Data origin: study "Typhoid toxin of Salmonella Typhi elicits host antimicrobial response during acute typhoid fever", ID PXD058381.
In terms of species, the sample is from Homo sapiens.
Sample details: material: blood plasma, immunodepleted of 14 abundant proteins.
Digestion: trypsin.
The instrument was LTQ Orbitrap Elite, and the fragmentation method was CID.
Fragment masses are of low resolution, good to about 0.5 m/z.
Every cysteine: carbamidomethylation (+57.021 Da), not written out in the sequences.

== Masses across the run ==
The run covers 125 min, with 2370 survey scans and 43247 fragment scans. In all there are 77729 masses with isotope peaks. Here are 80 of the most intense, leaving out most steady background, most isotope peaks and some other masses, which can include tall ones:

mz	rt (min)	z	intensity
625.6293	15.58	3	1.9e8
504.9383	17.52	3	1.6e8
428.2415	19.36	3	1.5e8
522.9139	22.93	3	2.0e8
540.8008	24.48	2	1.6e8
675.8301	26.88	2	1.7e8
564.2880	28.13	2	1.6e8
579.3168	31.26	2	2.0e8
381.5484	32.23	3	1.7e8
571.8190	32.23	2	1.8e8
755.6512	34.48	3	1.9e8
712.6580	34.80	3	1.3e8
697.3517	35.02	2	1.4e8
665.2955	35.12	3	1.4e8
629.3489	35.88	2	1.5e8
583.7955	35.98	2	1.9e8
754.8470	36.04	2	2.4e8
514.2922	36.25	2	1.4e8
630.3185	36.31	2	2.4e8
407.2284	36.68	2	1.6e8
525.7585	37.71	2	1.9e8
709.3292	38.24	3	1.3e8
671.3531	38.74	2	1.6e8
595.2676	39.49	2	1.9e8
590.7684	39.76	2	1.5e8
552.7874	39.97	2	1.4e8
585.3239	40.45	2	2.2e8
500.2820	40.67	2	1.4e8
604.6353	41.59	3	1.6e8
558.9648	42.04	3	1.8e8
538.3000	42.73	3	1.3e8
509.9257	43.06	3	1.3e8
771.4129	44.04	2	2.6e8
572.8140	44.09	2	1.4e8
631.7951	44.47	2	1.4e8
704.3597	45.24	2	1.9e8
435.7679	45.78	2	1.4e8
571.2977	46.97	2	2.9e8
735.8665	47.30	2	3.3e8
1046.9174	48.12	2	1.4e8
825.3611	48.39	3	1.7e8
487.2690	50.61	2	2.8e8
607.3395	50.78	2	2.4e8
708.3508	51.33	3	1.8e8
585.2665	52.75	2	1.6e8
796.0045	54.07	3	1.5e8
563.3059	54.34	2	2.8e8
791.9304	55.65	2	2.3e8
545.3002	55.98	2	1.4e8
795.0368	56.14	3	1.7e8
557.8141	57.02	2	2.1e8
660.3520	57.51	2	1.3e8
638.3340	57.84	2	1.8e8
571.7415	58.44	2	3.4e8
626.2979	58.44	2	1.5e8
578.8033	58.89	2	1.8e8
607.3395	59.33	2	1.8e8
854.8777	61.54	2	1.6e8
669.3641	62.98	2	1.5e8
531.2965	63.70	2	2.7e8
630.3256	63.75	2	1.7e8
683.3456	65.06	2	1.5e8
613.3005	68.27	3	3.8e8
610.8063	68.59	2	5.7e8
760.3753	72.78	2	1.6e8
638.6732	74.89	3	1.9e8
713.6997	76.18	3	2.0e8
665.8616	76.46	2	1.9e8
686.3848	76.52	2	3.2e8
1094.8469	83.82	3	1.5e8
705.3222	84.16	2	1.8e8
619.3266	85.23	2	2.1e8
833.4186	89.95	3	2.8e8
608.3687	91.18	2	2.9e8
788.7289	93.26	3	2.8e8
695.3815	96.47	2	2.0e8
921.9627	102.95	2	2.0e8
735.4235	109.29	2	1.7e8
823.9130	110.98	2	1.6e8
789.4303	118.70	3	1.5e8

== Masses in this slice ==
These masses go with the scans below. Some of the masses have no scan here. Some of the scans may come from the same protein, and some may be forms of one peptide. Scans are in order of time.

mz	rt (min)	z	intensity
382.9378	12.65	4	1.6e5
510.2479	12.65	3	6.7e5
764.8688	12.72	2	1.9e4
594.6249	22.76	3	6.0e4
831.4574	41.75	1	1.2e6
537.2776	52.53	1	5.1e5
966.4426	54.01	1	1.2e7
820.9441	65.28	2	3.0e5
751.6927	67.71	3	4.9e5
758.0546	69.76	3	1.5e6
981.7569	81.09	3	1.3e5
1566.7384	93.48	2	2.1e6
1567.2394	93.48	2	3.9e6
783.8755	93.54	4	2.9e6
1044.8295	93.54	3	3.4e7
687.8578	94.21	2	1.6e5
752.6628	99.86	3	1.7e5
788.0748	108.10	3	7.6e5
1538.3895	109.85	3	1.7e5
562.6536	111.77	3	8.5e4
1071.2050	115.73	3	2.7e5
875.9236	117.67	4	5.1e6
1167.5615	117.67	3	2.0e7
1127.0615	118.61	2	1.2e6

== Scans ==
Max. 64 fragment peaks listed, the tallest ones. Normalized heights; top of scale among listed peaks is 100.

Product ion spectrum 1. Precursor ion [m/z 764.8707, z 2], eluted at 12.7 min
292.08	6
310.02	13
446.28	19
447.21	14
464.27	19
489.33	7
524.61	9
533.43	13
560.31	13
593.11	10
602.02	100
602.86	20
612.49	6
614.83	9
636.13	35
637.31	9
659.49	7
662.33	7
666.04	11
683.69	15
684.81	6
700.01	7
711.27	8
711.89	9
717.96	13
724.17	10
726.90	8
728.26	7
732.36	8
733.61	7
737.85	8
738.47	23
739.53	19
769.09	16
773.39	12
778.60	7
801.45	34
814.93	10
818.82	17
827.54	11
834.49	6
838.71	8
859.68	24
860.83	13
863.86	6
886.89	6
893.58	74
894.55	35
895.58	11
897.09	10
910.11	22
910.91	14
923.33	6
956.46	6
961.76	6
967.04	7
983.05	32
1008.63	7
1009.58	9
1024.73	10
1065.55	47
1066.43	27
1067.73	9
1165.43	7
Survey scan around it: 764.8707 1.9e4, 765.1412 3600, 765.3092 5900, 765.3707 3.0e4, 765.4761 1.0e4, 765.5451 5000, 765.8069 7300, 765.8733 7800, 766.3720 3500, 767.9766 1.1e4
Possible peptides:
1. YYHGDHPVANSLR (prob. 0.99)
Peak annotations: 489.33 y4, 560.31 y5, 659.49 y6, 893.58 y8, 1008.63 y9, 1065.55 y10, 533.43 y10^2+, 602.02 y11^2+, 683.69 y12^2+, 464.27 b3, 636.13 b5, 773.39 b6, 738.47 y7-H2O, 446.28 b3-H2O, 637.31 b5 isotope, 894.55 y8 isotope, 1066.43 y10 isotope

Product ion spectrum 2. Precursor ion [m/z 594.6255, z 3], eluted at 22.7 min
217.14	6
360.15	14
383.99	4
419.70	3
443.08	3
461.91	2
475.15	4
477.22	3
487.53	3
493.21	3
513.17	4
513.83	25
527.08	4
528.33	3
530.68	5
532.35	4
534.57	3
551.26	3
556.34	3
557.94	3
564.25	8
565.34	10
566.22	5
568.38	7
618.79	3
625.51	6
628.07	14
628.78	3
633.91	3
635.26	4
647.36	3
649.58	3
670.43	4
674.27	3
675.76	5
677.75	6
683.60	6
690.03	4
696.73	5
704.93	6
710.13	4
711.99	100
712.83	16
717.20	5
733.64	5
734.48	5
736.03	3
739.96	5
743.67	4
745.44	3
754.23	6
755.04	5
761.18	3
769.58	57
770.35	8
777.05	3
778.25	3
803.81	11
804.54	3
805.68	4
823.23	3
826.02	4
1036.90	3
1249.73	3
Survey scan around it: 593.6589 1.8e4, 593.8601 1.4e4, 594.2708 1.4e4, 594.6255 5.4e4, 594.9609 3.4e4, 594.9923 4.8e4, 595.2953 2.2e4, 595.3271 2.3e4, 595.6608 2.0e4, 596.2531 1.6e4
Possible peptides:
1. MLDPAPEPQRDQTQR (prob. 0.99)
Peak annotations: 532.35 y4, 647.36 y5, 628.07 y10^2+, 711.99 y12^2+, 769.58 y13^2+, 826.02 y14^2+, 360.15 b3, 625.51 b6, 568.38 b10^2+, 690.03 b12^2+, 804.54 b14^2+, 217.14 a2

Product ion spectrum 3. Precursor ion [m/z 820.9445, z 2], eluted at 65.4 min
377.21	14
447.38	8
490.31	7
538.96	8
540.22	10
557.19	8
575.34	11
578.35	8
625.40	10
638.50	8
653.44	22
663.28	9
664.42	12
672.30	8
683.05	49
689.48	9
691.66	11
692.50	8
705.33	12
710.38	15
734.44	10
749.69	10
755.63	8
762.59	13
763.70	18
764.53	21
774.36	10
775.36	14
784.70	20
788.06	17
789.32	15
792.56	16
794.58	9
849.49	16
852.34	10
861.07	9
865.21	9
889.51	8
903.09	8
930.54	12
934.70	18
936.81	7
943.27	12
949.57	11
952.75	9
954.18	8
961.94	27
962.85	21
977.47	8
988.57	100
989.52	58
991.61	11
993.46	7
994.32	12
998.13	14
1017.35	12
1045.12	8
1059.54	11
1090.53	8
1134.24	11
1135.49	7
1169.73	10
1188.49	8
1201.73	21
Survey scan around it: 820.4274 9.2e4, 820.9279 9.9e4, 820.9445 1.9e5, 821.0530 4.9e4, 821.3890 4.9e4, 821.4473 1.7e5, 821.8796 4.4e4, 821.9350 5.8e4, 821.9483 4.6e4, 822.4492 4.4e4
Possible peptides:
1. YIYGK(+27.99)PVQGVAYVR (prob. 0.30)
Peak annotations: 664.42 y6, 792.56 y7, 988.57 y9, 1201.73 y11, 683.05 y12^2+, 653.44 b5, 849.49 b7, 977.47 b8, 490.31 y4-H2O, 625.40 a5, 949.57 a8, 989.52 y9 isotope

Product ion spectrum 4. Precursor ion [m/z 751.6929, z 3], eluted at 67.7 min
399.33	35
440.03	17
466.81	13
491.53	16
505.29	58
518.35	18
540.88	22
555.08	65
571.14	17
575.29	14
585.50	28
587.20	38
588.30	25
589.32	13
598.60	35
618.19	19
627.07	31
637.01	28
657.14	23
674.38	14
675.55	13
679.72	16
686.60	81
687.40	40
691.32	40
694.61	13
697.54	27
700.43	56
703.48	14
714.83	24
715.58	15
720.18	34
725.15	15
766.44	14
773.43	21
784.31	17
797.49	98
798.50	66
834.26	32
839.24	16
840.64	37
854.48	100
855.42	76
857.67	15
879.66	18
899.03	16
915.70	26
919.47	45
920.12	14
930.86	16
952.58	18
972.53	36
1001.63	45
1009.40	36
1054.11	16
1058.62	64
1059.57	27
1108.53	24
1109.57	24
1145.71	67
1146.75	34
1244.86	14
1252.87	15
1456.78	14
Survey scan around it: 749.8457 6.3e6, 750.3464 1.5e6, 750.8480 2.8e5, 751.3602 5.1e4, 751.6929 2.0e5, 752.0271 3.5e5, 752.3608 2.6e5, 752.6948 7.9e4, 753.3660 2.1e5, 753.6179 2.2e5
Possible peptides:
1. (+27.99)-KPDVSHGEMVSGFGPIYNYK (prob. 0.75)
2. K(+27.99)PDVSHGEMVSGFGPIYNYK (prob. 0.05)
The fragments leave the site open.
Peak annotations (best match): 587.20 y4, 700.43 y5, 797.49 y6, 854.48 y7, 1001.63 y8, 1058.62 y9, 1145.71 y10, 1244.86 y11, 440.03 b8^2+, 1009.40 b9, 505.29 b9^2+, 1108.53 b10, 555.08 b10^2+, 598.60 b11^2+, 627.07 b12^2+, 1456.78 b14, 834.26 b16^2+, 915.70 b17^2+, 972.53 b18^2+, 1054.11 b19^2+, 674.38 b6-H2O, 399.33 y6^2+ or b11^3+, 798.50 y6 isotope, 1059.57 y9 isotope, 1146.75 y10 isotope

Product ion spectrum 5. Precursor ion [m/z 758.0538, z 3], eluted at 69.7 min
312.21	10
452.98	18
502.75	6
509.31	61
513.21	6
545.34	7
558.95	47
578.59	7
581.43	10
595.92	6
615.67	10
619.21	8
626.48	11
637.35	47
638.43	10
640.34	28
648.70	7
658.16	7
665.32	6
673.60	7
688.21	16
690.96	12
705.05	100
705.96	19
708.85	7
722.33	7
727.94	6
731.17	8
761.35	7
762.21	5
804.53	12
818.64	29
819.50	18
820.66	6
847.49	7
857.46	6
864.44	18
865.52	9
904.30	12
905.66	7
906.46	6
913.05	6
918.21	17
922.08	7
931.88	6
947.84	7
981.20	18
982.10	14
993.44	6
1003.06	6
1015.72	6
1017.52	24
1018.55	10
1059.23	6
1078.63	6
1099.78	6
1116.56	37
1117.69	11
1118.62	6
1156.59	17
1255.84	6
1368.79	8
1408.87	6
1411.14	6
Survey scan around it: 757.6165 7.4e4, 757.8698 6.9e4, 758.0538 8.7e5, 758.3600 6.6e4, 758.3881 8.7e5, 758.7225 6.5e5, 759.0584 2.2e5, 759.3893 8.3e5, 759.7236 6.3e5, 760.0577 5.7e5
Possible peptides:
1. EGAIHREE(-18.01)LVYELNPLDHR (prob. 0.30)
2. EGAIHRE(-18.01)ELVYELNPLDHR (prob. 0.30)
3. E(-18.01)GAIHREELVYELNPLDHR (prob. 0.25)
The fragments leave the site open.
Peak annotations (best match): 312.21 y2, 637.35 y5, 864.44 y7, 993.44 y8, 1156.59 y9, 1368.79 y11, 904.30 b8, 452.98 b8^2+, 1017.52 b9, 509.31 b9^2+, 1116.56 b10, 558.95 b10^2+, 640.34 b11^2+, 705.05 b12^2+, 761.35 b13^2+, 818.64 b14^2+, 981.20 b17^2+, 847.49 y7-NH3, 638.43 y5 isotope, 865.52 y7 isotope, 1018.55 b9 isotope, 1117.69 b10 isotope

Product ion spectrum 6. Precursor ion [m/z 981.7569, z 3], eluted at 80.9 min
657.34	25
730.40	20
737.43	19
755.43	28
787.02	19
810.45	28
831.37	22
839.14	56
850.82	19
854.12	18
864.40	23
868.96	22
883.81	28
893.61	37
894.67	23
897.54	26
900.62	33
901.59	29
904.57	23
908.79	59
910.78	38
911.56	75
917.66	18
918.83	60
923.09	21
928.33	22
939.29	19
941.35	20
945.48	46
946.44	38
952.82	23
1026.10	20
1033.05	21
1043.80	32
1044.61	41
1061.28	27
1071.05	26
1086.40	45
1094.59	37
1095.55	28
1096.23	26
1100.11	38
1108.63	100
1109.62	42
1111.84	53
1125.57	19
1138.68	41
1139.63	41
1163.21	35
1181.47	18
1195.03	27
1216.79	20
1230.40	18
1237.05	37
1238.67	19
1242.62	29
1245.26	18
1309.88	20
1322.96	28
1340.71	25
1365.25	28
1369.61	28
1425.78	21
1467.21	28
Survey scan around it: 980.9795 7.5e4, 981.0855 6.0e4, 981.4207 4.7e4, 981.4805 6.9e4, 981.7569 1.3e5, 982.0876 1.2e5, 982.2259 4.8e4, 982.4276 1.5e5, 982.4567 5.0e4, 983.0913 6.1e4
Possible peptides:
1. SHSTQTLTCNSDGEW(+31.99)VYNTFCIYK (prob. 0.40)
Peak annotations: 730.40 y5, 831.37 y6, 945.48 y7, 1108.63 y8, 1425.78 y10, 1044.61 y16^2+, 755.43 b7, 868.96 b15^2+, 918.83 b16^2+, 1181.47 b20^2+, 928.33 y7-NH3, 737.43 b7-H2O, 1109.62 y8 isotope

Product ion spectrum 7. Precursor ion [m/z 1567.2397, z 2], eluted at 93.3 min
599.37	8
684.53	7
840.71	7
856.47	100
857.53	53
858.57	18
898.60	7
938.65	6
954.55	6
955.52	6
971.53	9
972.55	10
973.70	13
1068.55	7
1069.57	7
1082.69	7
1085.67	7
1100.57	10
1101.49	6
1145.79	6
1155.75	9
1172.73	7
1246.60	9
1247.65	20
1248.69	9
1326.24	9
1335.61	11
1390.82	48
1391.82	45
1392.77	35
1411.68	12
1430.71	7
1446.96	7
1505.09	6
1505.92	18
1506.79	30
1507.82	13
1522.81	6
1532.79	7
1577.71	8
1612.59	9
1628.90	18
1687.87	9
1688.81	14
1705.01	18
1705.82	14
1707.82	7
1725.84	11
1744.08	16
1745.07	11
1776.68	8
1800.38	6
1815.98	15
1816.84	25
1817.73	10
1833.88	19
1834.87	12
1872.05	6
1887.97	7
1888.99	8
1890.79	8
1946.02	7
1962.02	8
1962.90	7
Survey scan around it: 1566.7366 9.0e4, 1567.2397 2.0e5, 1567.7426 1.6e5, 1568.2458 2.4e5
Possible peptides:
1. LQETSNWLLSQQQADGSFQ(+0.98)DPCPVLDR (prob. 0.45)
2. LQETSNWLLSQQQ(+0.98)ADGSFQDPCPVLDR (prob. 0.25)
3. LQETSNWLLSQQ(+0.98)QADGSFQDPCPVLDR (prob. 0.10)
The fragments leave the site open.
Peak annotations (best match): 599.37 y5, 856.47 y7, 971.53 y8, 1100.57 y9, 1247.65 y10, 1506.79 y13, 1577.71 y14, 1705.82 y15, 1833.88 y16, 1962.02 y17, 1446.96 y25^2+, 972.55 b8, 1085.67 b9, 1172.73 b10, 1082.69 y9-H2O, 1687.87 y15-H2O, 1688.81 y15-NH3, 1816.84 y16-NH3, 1068.55 b9-NH3, 1155.75 b10-NH3, 1411.68 b12-NH3, 1725.84 b15-NH3, 857.53 y7 isotope, 1101.49 y9 isotope, 1248.69 y10 isotope, 1507.82 y13 isotope, 1817.73 y16-NH3 isotope, 1834.87 y16 isotope, 1962.90 y17 isotope

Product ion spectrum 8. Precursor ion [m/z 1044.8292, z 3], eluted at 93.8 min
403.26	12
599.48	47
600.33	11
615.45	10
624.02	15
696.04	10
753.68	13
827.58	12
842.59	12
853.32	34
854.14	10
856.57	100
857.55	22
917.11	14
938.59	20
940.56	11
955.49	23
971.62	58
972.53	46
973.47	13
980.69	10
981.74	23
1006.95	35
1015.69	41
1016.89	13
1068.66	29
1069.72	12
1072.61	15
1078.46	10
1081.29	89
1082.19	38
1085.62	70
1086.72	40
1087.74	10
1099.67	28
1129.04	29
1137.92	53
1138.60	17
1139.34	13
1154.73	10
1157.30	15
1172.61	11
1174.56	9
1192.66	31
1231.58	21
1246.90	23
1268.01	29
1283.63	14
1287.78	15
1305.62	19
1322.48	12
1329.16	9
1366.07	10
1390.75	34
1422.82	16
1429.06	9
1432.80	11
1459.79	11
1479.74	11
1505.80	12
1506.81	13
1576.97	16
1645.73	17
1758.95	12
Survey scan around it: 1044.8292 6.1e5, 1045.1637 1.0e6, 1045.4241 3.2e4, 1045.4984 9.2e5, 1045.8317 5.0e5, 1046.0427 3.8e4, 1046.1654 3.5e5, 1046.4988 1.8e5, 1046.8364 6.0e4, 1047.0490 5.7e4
Possible peptides:
1. LQETSNWLLSQQQADGSFQDPCPVLDR (prob. 0.99)
Peak annotations: 403.26 y3, 599.48 y5, 856.57 y7, 971.62 y8, 1099.67 y9, 624.02 y10^2+, 1390.75 y12, 696.04 y12^2+, 1505.80 y13, 753.68 y13^2+, 853.32 y15^2+, 917.11 y16^2+, 1081.29 y19^2+, 1137.92 y20^2+, 1287.78 y22^2+, 1085.62 b9, 1172.61 b10, 1139.34 b20^2+, 1268.01 b22^2+, 1366.07 b24^2+, 1479.74 b26^2+, 1015.69 y18-H2O^2+, 955.49 b8-NH3, 1068.66 b9-NH3, 1154.73 b10-H2O, 600.33 y5 isotope, 857.55 y7 isotope, 1069.72 b9-NH3 isotope, 1086.72 b9 isotope, 1506.81 y13 isotope

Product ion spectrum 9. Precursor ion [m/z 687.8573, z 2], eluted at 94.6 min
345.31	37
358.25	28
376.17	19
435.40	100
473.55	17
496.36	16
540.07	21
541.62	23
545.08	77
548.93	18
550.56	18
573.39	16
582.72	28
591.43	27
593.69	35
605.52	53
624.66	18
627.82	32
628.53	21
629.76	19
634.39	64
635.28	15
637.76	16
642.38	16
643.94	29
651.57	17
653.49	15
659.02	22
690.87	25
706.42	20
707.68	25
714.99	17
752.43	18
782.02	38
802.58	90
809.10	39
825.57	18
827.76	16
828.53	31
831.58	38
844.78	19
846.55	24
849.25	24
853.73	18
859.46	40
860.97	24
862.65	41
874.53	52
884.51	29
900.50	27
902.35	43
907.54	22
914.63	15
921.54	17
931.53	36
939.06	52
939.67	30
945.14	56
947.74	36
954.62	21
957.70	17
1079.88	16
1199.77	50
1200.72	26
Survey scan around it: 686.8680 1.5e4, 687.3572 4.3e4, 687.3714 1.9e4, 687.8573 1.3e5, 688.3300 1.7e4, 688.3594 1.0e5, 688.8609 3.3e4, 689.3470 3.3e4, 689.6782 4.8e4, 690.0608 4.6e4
Possible peptides: no reliable match

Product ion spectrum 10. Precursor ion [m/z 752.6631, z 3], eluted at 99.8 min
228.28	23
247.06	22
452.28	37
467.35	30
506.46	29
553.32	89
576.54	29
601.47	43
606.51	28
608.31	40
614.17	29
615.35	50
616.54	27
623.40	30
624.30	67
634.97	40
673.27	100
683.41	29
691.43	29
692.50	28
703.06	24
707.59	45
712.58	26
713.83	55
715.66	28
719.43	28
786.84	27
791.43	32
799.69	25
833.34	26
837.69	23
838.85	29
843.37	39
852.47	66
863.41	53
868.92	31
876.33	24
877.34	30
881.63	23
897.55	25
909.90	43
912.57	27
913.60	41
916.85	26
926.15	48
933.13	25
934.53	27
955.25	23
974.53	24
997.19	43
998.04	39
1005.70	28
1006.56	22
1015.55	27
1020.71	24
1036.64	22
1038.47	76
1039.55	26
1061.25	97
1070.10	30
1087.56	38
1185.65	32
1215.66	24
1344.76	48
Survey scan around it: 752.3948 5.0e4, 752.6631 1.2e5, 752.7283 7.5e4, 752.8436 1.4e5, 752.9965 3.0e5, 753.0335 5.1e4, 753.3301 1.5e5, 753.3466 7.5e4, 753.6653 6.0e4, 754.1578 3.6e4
Possible peptides:
1. AACAQLN(-17.03)DFLQEYGTQGCQV (prob. 0.35)
Peak annotations: 912.57 y8, 615.35 b6, 974.53 b9, 1087.56 b10, 1215.66 b11, 608.31 b11^2+, 1344.76 b12, 673.27 b12^2+, 833.34 b15^2+, 897.55 b16^2+, 926.15 b17^2+, 1070.10 b19^2+, 228.28 y2-H2O, 997.19 b18-H2O^2+, 1061.25 b19-H2O^2+, 616.54 b6 isotope

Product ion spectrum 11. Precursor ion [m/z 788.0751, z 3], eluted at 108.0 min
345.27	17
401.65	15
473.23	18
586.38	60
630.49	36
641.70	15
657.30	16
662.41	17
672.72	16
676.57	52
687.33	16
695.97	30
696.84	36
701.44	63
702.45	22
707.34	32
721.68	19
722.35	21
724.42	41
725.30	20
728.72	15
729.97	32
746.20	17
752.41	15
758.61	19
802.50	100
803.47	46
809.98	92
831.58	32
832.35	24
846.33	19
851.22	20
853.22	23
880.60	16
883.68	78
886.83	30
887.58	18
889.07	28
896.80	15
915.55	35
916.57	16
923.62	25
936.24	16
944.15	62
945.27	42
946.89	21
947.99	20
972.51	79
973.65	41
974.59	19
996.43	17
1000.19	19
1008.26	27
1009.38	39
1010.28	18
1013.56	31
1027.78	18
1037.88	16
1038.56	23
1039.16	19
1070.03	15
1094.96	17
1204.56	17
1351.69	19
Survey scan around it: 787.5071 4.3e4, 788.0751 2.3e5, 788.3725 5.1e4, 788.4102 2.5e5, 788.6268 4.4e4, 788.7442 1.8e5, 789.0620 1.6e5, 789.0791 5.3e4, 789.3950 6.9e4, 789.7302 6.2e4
Possible peptides:
1. AEFQDALEKLNMGITDLQGLR (prob. 0.99)
Peak annotations: 345.27 y3, 473.23 y4, 586.38 y5, 701.44 y6, 802.50 y7, 915.55 y8, 972.51 y9, 729.97 y13^2+, 851.22 y15^2+, 886.83 y16^2+, 944.15 y17^2+, 1008.26 y18^2+, 672.72 y18^3+, 662.41 b6, 630.49 b11^2+, 695.97 b12^2+, 724.42 b13^2+, 831.58 b15^2+, 889.07 b16^2+, 1009.38 b18^2+, 1037.88 b19^2+, 721.68 y19^3+ or y13-NH3^2+, 702.45 y6 isotope, 803.47 y7 isotope, 916.57 y8 isotope, 973.65 y9 isotope

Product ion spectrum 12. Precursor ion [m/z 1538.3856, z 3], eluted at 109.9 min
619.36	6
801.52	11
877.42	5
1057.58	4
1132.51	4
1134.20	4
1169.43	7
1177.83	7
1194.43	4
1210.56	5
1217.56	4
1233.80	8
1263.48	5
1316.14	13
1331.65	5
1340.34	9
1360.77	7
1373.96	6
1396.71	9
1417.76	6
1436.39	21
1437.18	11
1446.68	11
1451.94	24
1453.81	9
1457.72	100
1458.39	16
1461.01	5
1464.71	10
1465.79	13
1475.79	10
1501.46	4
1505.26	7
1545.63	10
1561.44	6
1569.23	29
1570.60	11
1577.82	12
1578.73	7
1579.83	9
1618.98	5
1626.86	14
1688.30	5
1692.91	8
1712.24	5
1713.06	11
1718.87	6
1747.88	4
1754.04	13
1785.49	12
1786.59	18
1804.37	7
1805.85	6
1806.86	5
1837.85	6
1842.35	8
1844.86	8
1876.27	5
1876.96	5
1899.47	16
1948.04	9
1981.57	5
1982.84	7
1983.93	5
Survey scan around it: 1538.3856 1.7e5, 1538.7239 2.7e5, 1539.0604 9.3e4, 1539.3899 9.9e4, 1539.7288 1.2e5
Possible peptides:
1. LEPGKEYLIM(+15.99)GLDGATYDLEGHPQ(+0.98)YLLDSNSWIEEMPSER (prob. 0.35)
2. LEPGKEYLIM(+15.99)GLDGATYDLEGHPQYLLDSN(+0.98)SWIEEMPSER (prob. 0.10)
3. LEPGKEYLIM(+15.99)GLDGATYDLEGHPQYLLDSNSWIEEMPSER isolated at M+1 (prob. 0.10)
Peak annotations (best match): 619.36 y5, 877.42 y7, 1263.48 y10, 1464.71 y12, 1579.83 y13, 1692.91 y14, 1805.85 y15, 1316.14 y22^2+, 1373.96 y23^2+, 1712.24 y30^2+, 1842.35 y32^2+, 1360.77 b12, 1475.79 b13, 1982.84 b18, 1457.72 b13-H2O or y38^3+, 1806.86 y15 isotope, 1983.93 b18 isotope

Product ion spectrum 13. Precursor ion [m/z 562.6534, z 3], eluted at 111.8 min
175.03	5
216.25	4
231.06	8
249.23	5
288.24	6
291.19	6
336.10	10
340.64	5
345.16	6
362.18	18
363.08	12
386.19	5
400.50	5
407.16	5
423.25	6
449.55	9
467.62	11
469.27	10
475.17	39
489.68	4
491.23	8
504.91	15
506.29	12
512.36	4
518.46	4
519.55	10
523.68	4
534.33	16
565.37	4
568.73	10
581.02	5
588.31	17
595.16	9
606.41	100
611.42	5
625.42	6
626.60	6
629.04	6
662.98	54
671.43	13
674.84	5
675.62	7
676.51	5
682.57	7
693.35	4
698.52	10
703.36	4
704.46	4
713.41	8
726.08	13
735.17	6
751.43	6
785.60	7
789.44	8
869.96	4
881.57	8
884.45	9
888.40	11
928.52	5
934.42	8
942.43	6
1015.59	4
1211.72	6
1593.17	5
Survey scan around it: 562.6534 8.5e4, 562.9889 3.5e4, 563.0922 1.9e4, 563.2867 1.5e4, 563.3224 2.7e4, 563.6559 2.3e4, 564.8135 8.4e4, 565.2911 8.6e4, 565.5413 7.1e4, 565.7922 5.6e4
Possible peptides:
1. (+27.99)-DFALLSLQVPLKDAK (prob. 0.85)
Peak annotations: 231.06 y4^2+, 671.43 y6, 336.10 y6^2+, 506.29 y9^2+, 1211.72 y11, 606.41 y11^2+, 662.98 y12^2+, 698.52 y13^2+, 291.19 b2, 362.18 b3, 475.17 b4, 588.31 b5, 1015.59 b9, 735.17 b13^2+, 881.57 y8-NH3, 726.08 b13-H2O^2+, 449.55 y8^2+ or b8-H2O^2+

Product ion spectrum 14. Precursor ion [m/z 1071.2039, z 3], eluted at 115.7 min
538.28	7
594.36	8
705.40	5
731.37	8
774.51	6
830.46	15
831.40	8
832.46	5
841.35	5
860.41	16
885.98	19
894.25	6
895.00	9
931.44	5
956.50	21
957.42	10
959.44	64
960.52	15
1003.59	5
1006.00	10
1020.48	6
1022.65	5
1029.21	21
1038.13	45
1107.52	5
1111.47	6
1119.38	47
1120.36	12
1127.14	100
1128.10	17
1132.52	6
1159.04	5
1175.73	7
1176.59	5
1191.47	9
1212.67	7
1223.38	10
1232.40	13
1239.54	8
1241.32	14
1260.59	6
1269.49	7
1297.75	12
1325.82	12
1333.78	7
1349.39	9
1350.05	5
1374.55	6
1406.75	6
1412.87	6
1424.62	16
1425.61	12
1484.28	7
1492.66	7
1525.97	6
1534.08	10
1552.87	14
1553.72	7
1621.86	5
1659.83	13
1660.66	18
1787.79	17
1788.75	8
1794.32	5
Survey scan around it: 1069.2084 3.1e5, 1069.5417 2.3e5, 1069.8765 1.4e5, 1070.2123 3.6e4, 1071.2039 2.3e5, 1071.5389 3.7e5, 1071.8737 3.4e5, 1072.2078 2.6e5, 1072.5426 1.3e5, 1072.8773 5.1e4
Possible peptides:
1. VGFEAVQEVPVGLVQPASATLYDYYNPER (prob. 0.90)
Peak annotations: 841.35 y6, 956.50 y7, 1119.38 y8, 1232.40 y9, 1333.78 y10, 1659.83 y14, 830.46 y14^2+, 1787.79 y15, 894.25 y15^2+, 1029.21 y18^2+, 1127.14 y20^2+, 1241.32 y22^2+, 731.37 b7, 860.41 b8, 959.44 b9, 1212.67 b12, 1325.82 b13, 1424.62 b14, 1552.87 b15, 1349.39 b25^2+, 1038.13 b21-H2O^2+, 1297.75 a13, 957.42 y7 isotope, 960.52 b9 isotope, 1120.36 y8 isotope, 1425.61 b14 isotope, 1553.72 b15 isotope, 1788.75 y15 isotope

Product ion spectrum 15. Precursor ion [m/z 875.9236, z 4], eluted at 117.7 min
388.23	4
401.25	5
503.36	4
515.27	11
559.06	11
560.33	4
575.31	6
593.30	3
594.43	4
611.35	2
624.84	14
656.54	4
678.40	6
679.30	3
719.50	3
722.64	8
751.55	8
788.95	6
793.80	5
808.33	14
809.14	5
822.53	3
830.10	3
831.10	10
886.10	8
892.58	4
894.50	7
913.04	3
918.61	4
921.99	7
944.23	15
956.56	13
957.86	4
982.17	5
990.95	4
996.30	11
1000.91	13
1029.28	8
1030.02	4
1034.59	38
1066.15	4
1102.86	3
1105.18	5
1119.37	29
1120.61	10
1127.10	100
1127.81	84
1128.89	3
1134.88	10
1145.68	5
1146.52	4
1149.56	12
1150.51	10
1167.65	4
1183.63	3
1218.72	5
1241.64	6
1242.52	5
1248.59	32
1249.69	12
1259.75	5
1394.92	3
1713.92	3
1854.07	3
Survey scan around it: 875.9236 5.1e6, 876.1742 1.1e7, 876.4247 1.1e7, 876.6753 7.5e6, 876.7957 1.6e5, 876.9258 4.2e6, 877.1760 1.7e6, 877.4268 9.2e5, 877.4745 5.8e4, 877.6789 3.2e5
Compared with scan 14, the neutral mass is about 289.08 Da heavier. Recurring here: scan 14's y7, y8, y15^2+, y18^2+ and y20^2+. Shifted by that mass: that scan's b8 to 1149.56 (b10 here), b9 to 1248.59 (b11 here), b14 to 1713.92 (b16 here).
Possible peptides:
1. ECVGFEAVQEVPVGLVQPASATLYDYYNPER (prob. 0.99)
Peak annotations: 401.25 y3, 515.27 y4, 678.40 y5, 956.56 y7, 1119.37 y8, 560.33 y8^2+, 894.50 y15^2+, 944.23 y16^2+, 1000.91 y17^2+, 1029.28 y18^2+, 1127.10 y20^2+, 593.30 b5, 892.58 b8, 1149.56 b10, 1248.59 b11, 624.84 b11^2+, 808.33 b15^2+, 1713.92 b16, 1134.88 b22^2+, 1167.65 y21-H2O^2+, 679.30 y5 isotope, 1150.51 b10 isotope, 1249.69 b11 isotope

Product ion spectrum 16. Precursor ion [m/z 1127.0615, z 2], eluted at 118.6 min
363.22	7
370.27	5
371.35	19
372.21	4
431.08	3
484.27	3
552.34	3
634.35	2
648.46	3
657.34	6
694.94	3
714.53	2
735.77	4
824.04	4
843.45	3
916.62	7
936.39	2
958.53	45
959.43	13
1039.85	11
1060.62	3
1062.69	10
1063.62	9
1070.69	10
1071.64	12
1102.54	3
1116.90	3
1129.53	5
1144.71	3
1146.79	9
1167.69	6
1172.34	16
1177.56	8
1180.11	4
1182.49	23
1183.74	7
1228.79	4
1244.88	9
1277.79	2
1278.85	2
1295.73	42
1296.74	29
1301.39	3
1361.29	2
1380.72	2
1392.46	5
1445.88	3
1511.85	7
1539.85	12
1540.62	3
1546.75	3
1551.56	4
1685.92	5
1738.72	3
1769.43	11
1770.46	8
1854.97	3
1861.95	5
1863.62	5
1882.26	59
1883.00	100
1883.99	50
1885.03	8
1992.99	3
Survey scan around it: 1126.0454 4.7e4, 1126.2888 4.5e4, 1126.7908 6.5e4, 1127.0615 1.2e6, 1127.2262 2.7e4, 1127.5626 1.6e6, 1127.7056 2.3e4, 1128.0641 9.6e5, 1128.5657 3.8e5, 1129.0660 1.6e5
Possible peptides:
1. (+27.99)-ALEILQEEDLIDEDDIPVR (prob. 0.40)
Peak annotations: 371.35 y3, 484.27 y4, 714.53 y6, 958.53 y8, 1071.64 y9, 1685.92 y14, 1182.49 b10, 1295.73 b11, 1539.85 b13, 1883.00 b16, 1167.69 y10-NH3, 1277.79 b11-H2O, 1278.85 b11-NH3, 1511.85 a13, 1854.97 a16, 372.21 y3 isotope, 959.43 y8 isotope, 1296.74 b11 isotope, 1883.99 b16 isotope

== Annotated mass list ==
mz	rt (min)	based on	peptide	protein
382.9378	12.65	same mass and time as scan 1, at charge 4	YYHGDHPVANSLR	C4A (or a close relative)
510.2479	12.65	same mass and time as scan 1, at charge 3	YYHGDHPVANSLR	C4A (or a close relative)
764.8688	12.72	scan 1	YYHGDHPVANSLR	C4A (or a close relative)
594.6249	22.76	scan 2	MLDPAPEPQRDQTQR	ANGPTL6
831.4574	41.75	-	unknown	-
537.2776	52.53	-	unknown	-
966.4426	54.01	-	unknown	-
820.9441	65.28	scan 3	YIYGK(+27.99)PVQGVAYVR (only a guess)	C4A (or a close relative), if the peptide is right
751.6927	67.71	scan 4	(+27.99)-KPDVSHGEMVSGFGPIYNYK (site uncertain)	C4BPA
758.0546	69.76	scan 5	EGAIHREE(-18.01)LVYELNPLDHR (site uncertain)	C4A (or a close relative)
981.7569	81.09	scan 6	SHSTQTLTCNSDGEW(+31.99)VYNTFCIYK (only a guess)	C4BPA, if the peptide is right
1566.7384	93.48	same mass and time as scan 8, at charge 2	LQETSNWLLSQQQADGSFQDPCPVLDR	C4A
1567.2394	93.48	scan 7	LQETSNWLLSQQQADGSFQ(+0.98)DPCPVLDR (only a guess)	C4A, if the peptide is right
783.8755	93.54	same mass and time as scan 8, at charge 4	LQETSNWLLSQQQADGSFQDPCPVLDR	C4A
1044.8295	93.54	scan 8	LQETSNWLLSQQQADGSFQDPCPVLDR	C4A
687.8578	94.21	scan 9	unknown	-
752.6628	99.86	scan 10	AACAQLN(-17.03)DFLQEYGTQGCQV (only a guess)	C4A (or a close relative), if the peptide is right
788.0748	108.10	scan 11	AEFQDALEKLNMGITDLQGLR	C4A (or a close relative)
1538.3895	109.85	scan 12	LEPGKEYLIM(+15.99)GLDGATYDLEGHPQ(+0.98)YLLDSNSWIEEMPSER (only a guess)	C4A (or a close relative), if the peptide is right
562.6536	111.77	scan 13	(+27.99)-DFALLSLQVPLKDAK	C4A (or a close relative)
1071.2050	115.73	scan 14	VGFEAVQEVPVGLVQPASATLYDYYNPER	C4A (or a close relative)
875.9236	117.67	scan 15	ECVGFEAVQEVPVGLVQPASATLYDYYNPER	C4A (or a close relative)
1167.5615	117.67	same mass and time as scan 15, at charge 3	ECVGFEAVQEVPVGLVQPASATLYDYYNPER	C4A (or a close relative)
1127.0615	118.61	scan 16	(+27.99)-ALEILQEEDLIDEDDIPVR (only a guess)	C4A (or a close relative), if the peptide is right

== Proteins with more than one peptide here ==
- Scans 1, 5, 8, 11, 13, 14 and 15: 7 peptides of Complement C4-A (C4A, P0C0L4). These scans cover residues 81-95, 317-337, 547-559, 936-954, 1100-1126 and 1534-1564 of its 1744 residues. 6 of the peptides could also come from a close relative. Scans 3, 7, 10, 12 and 16 may belong here too.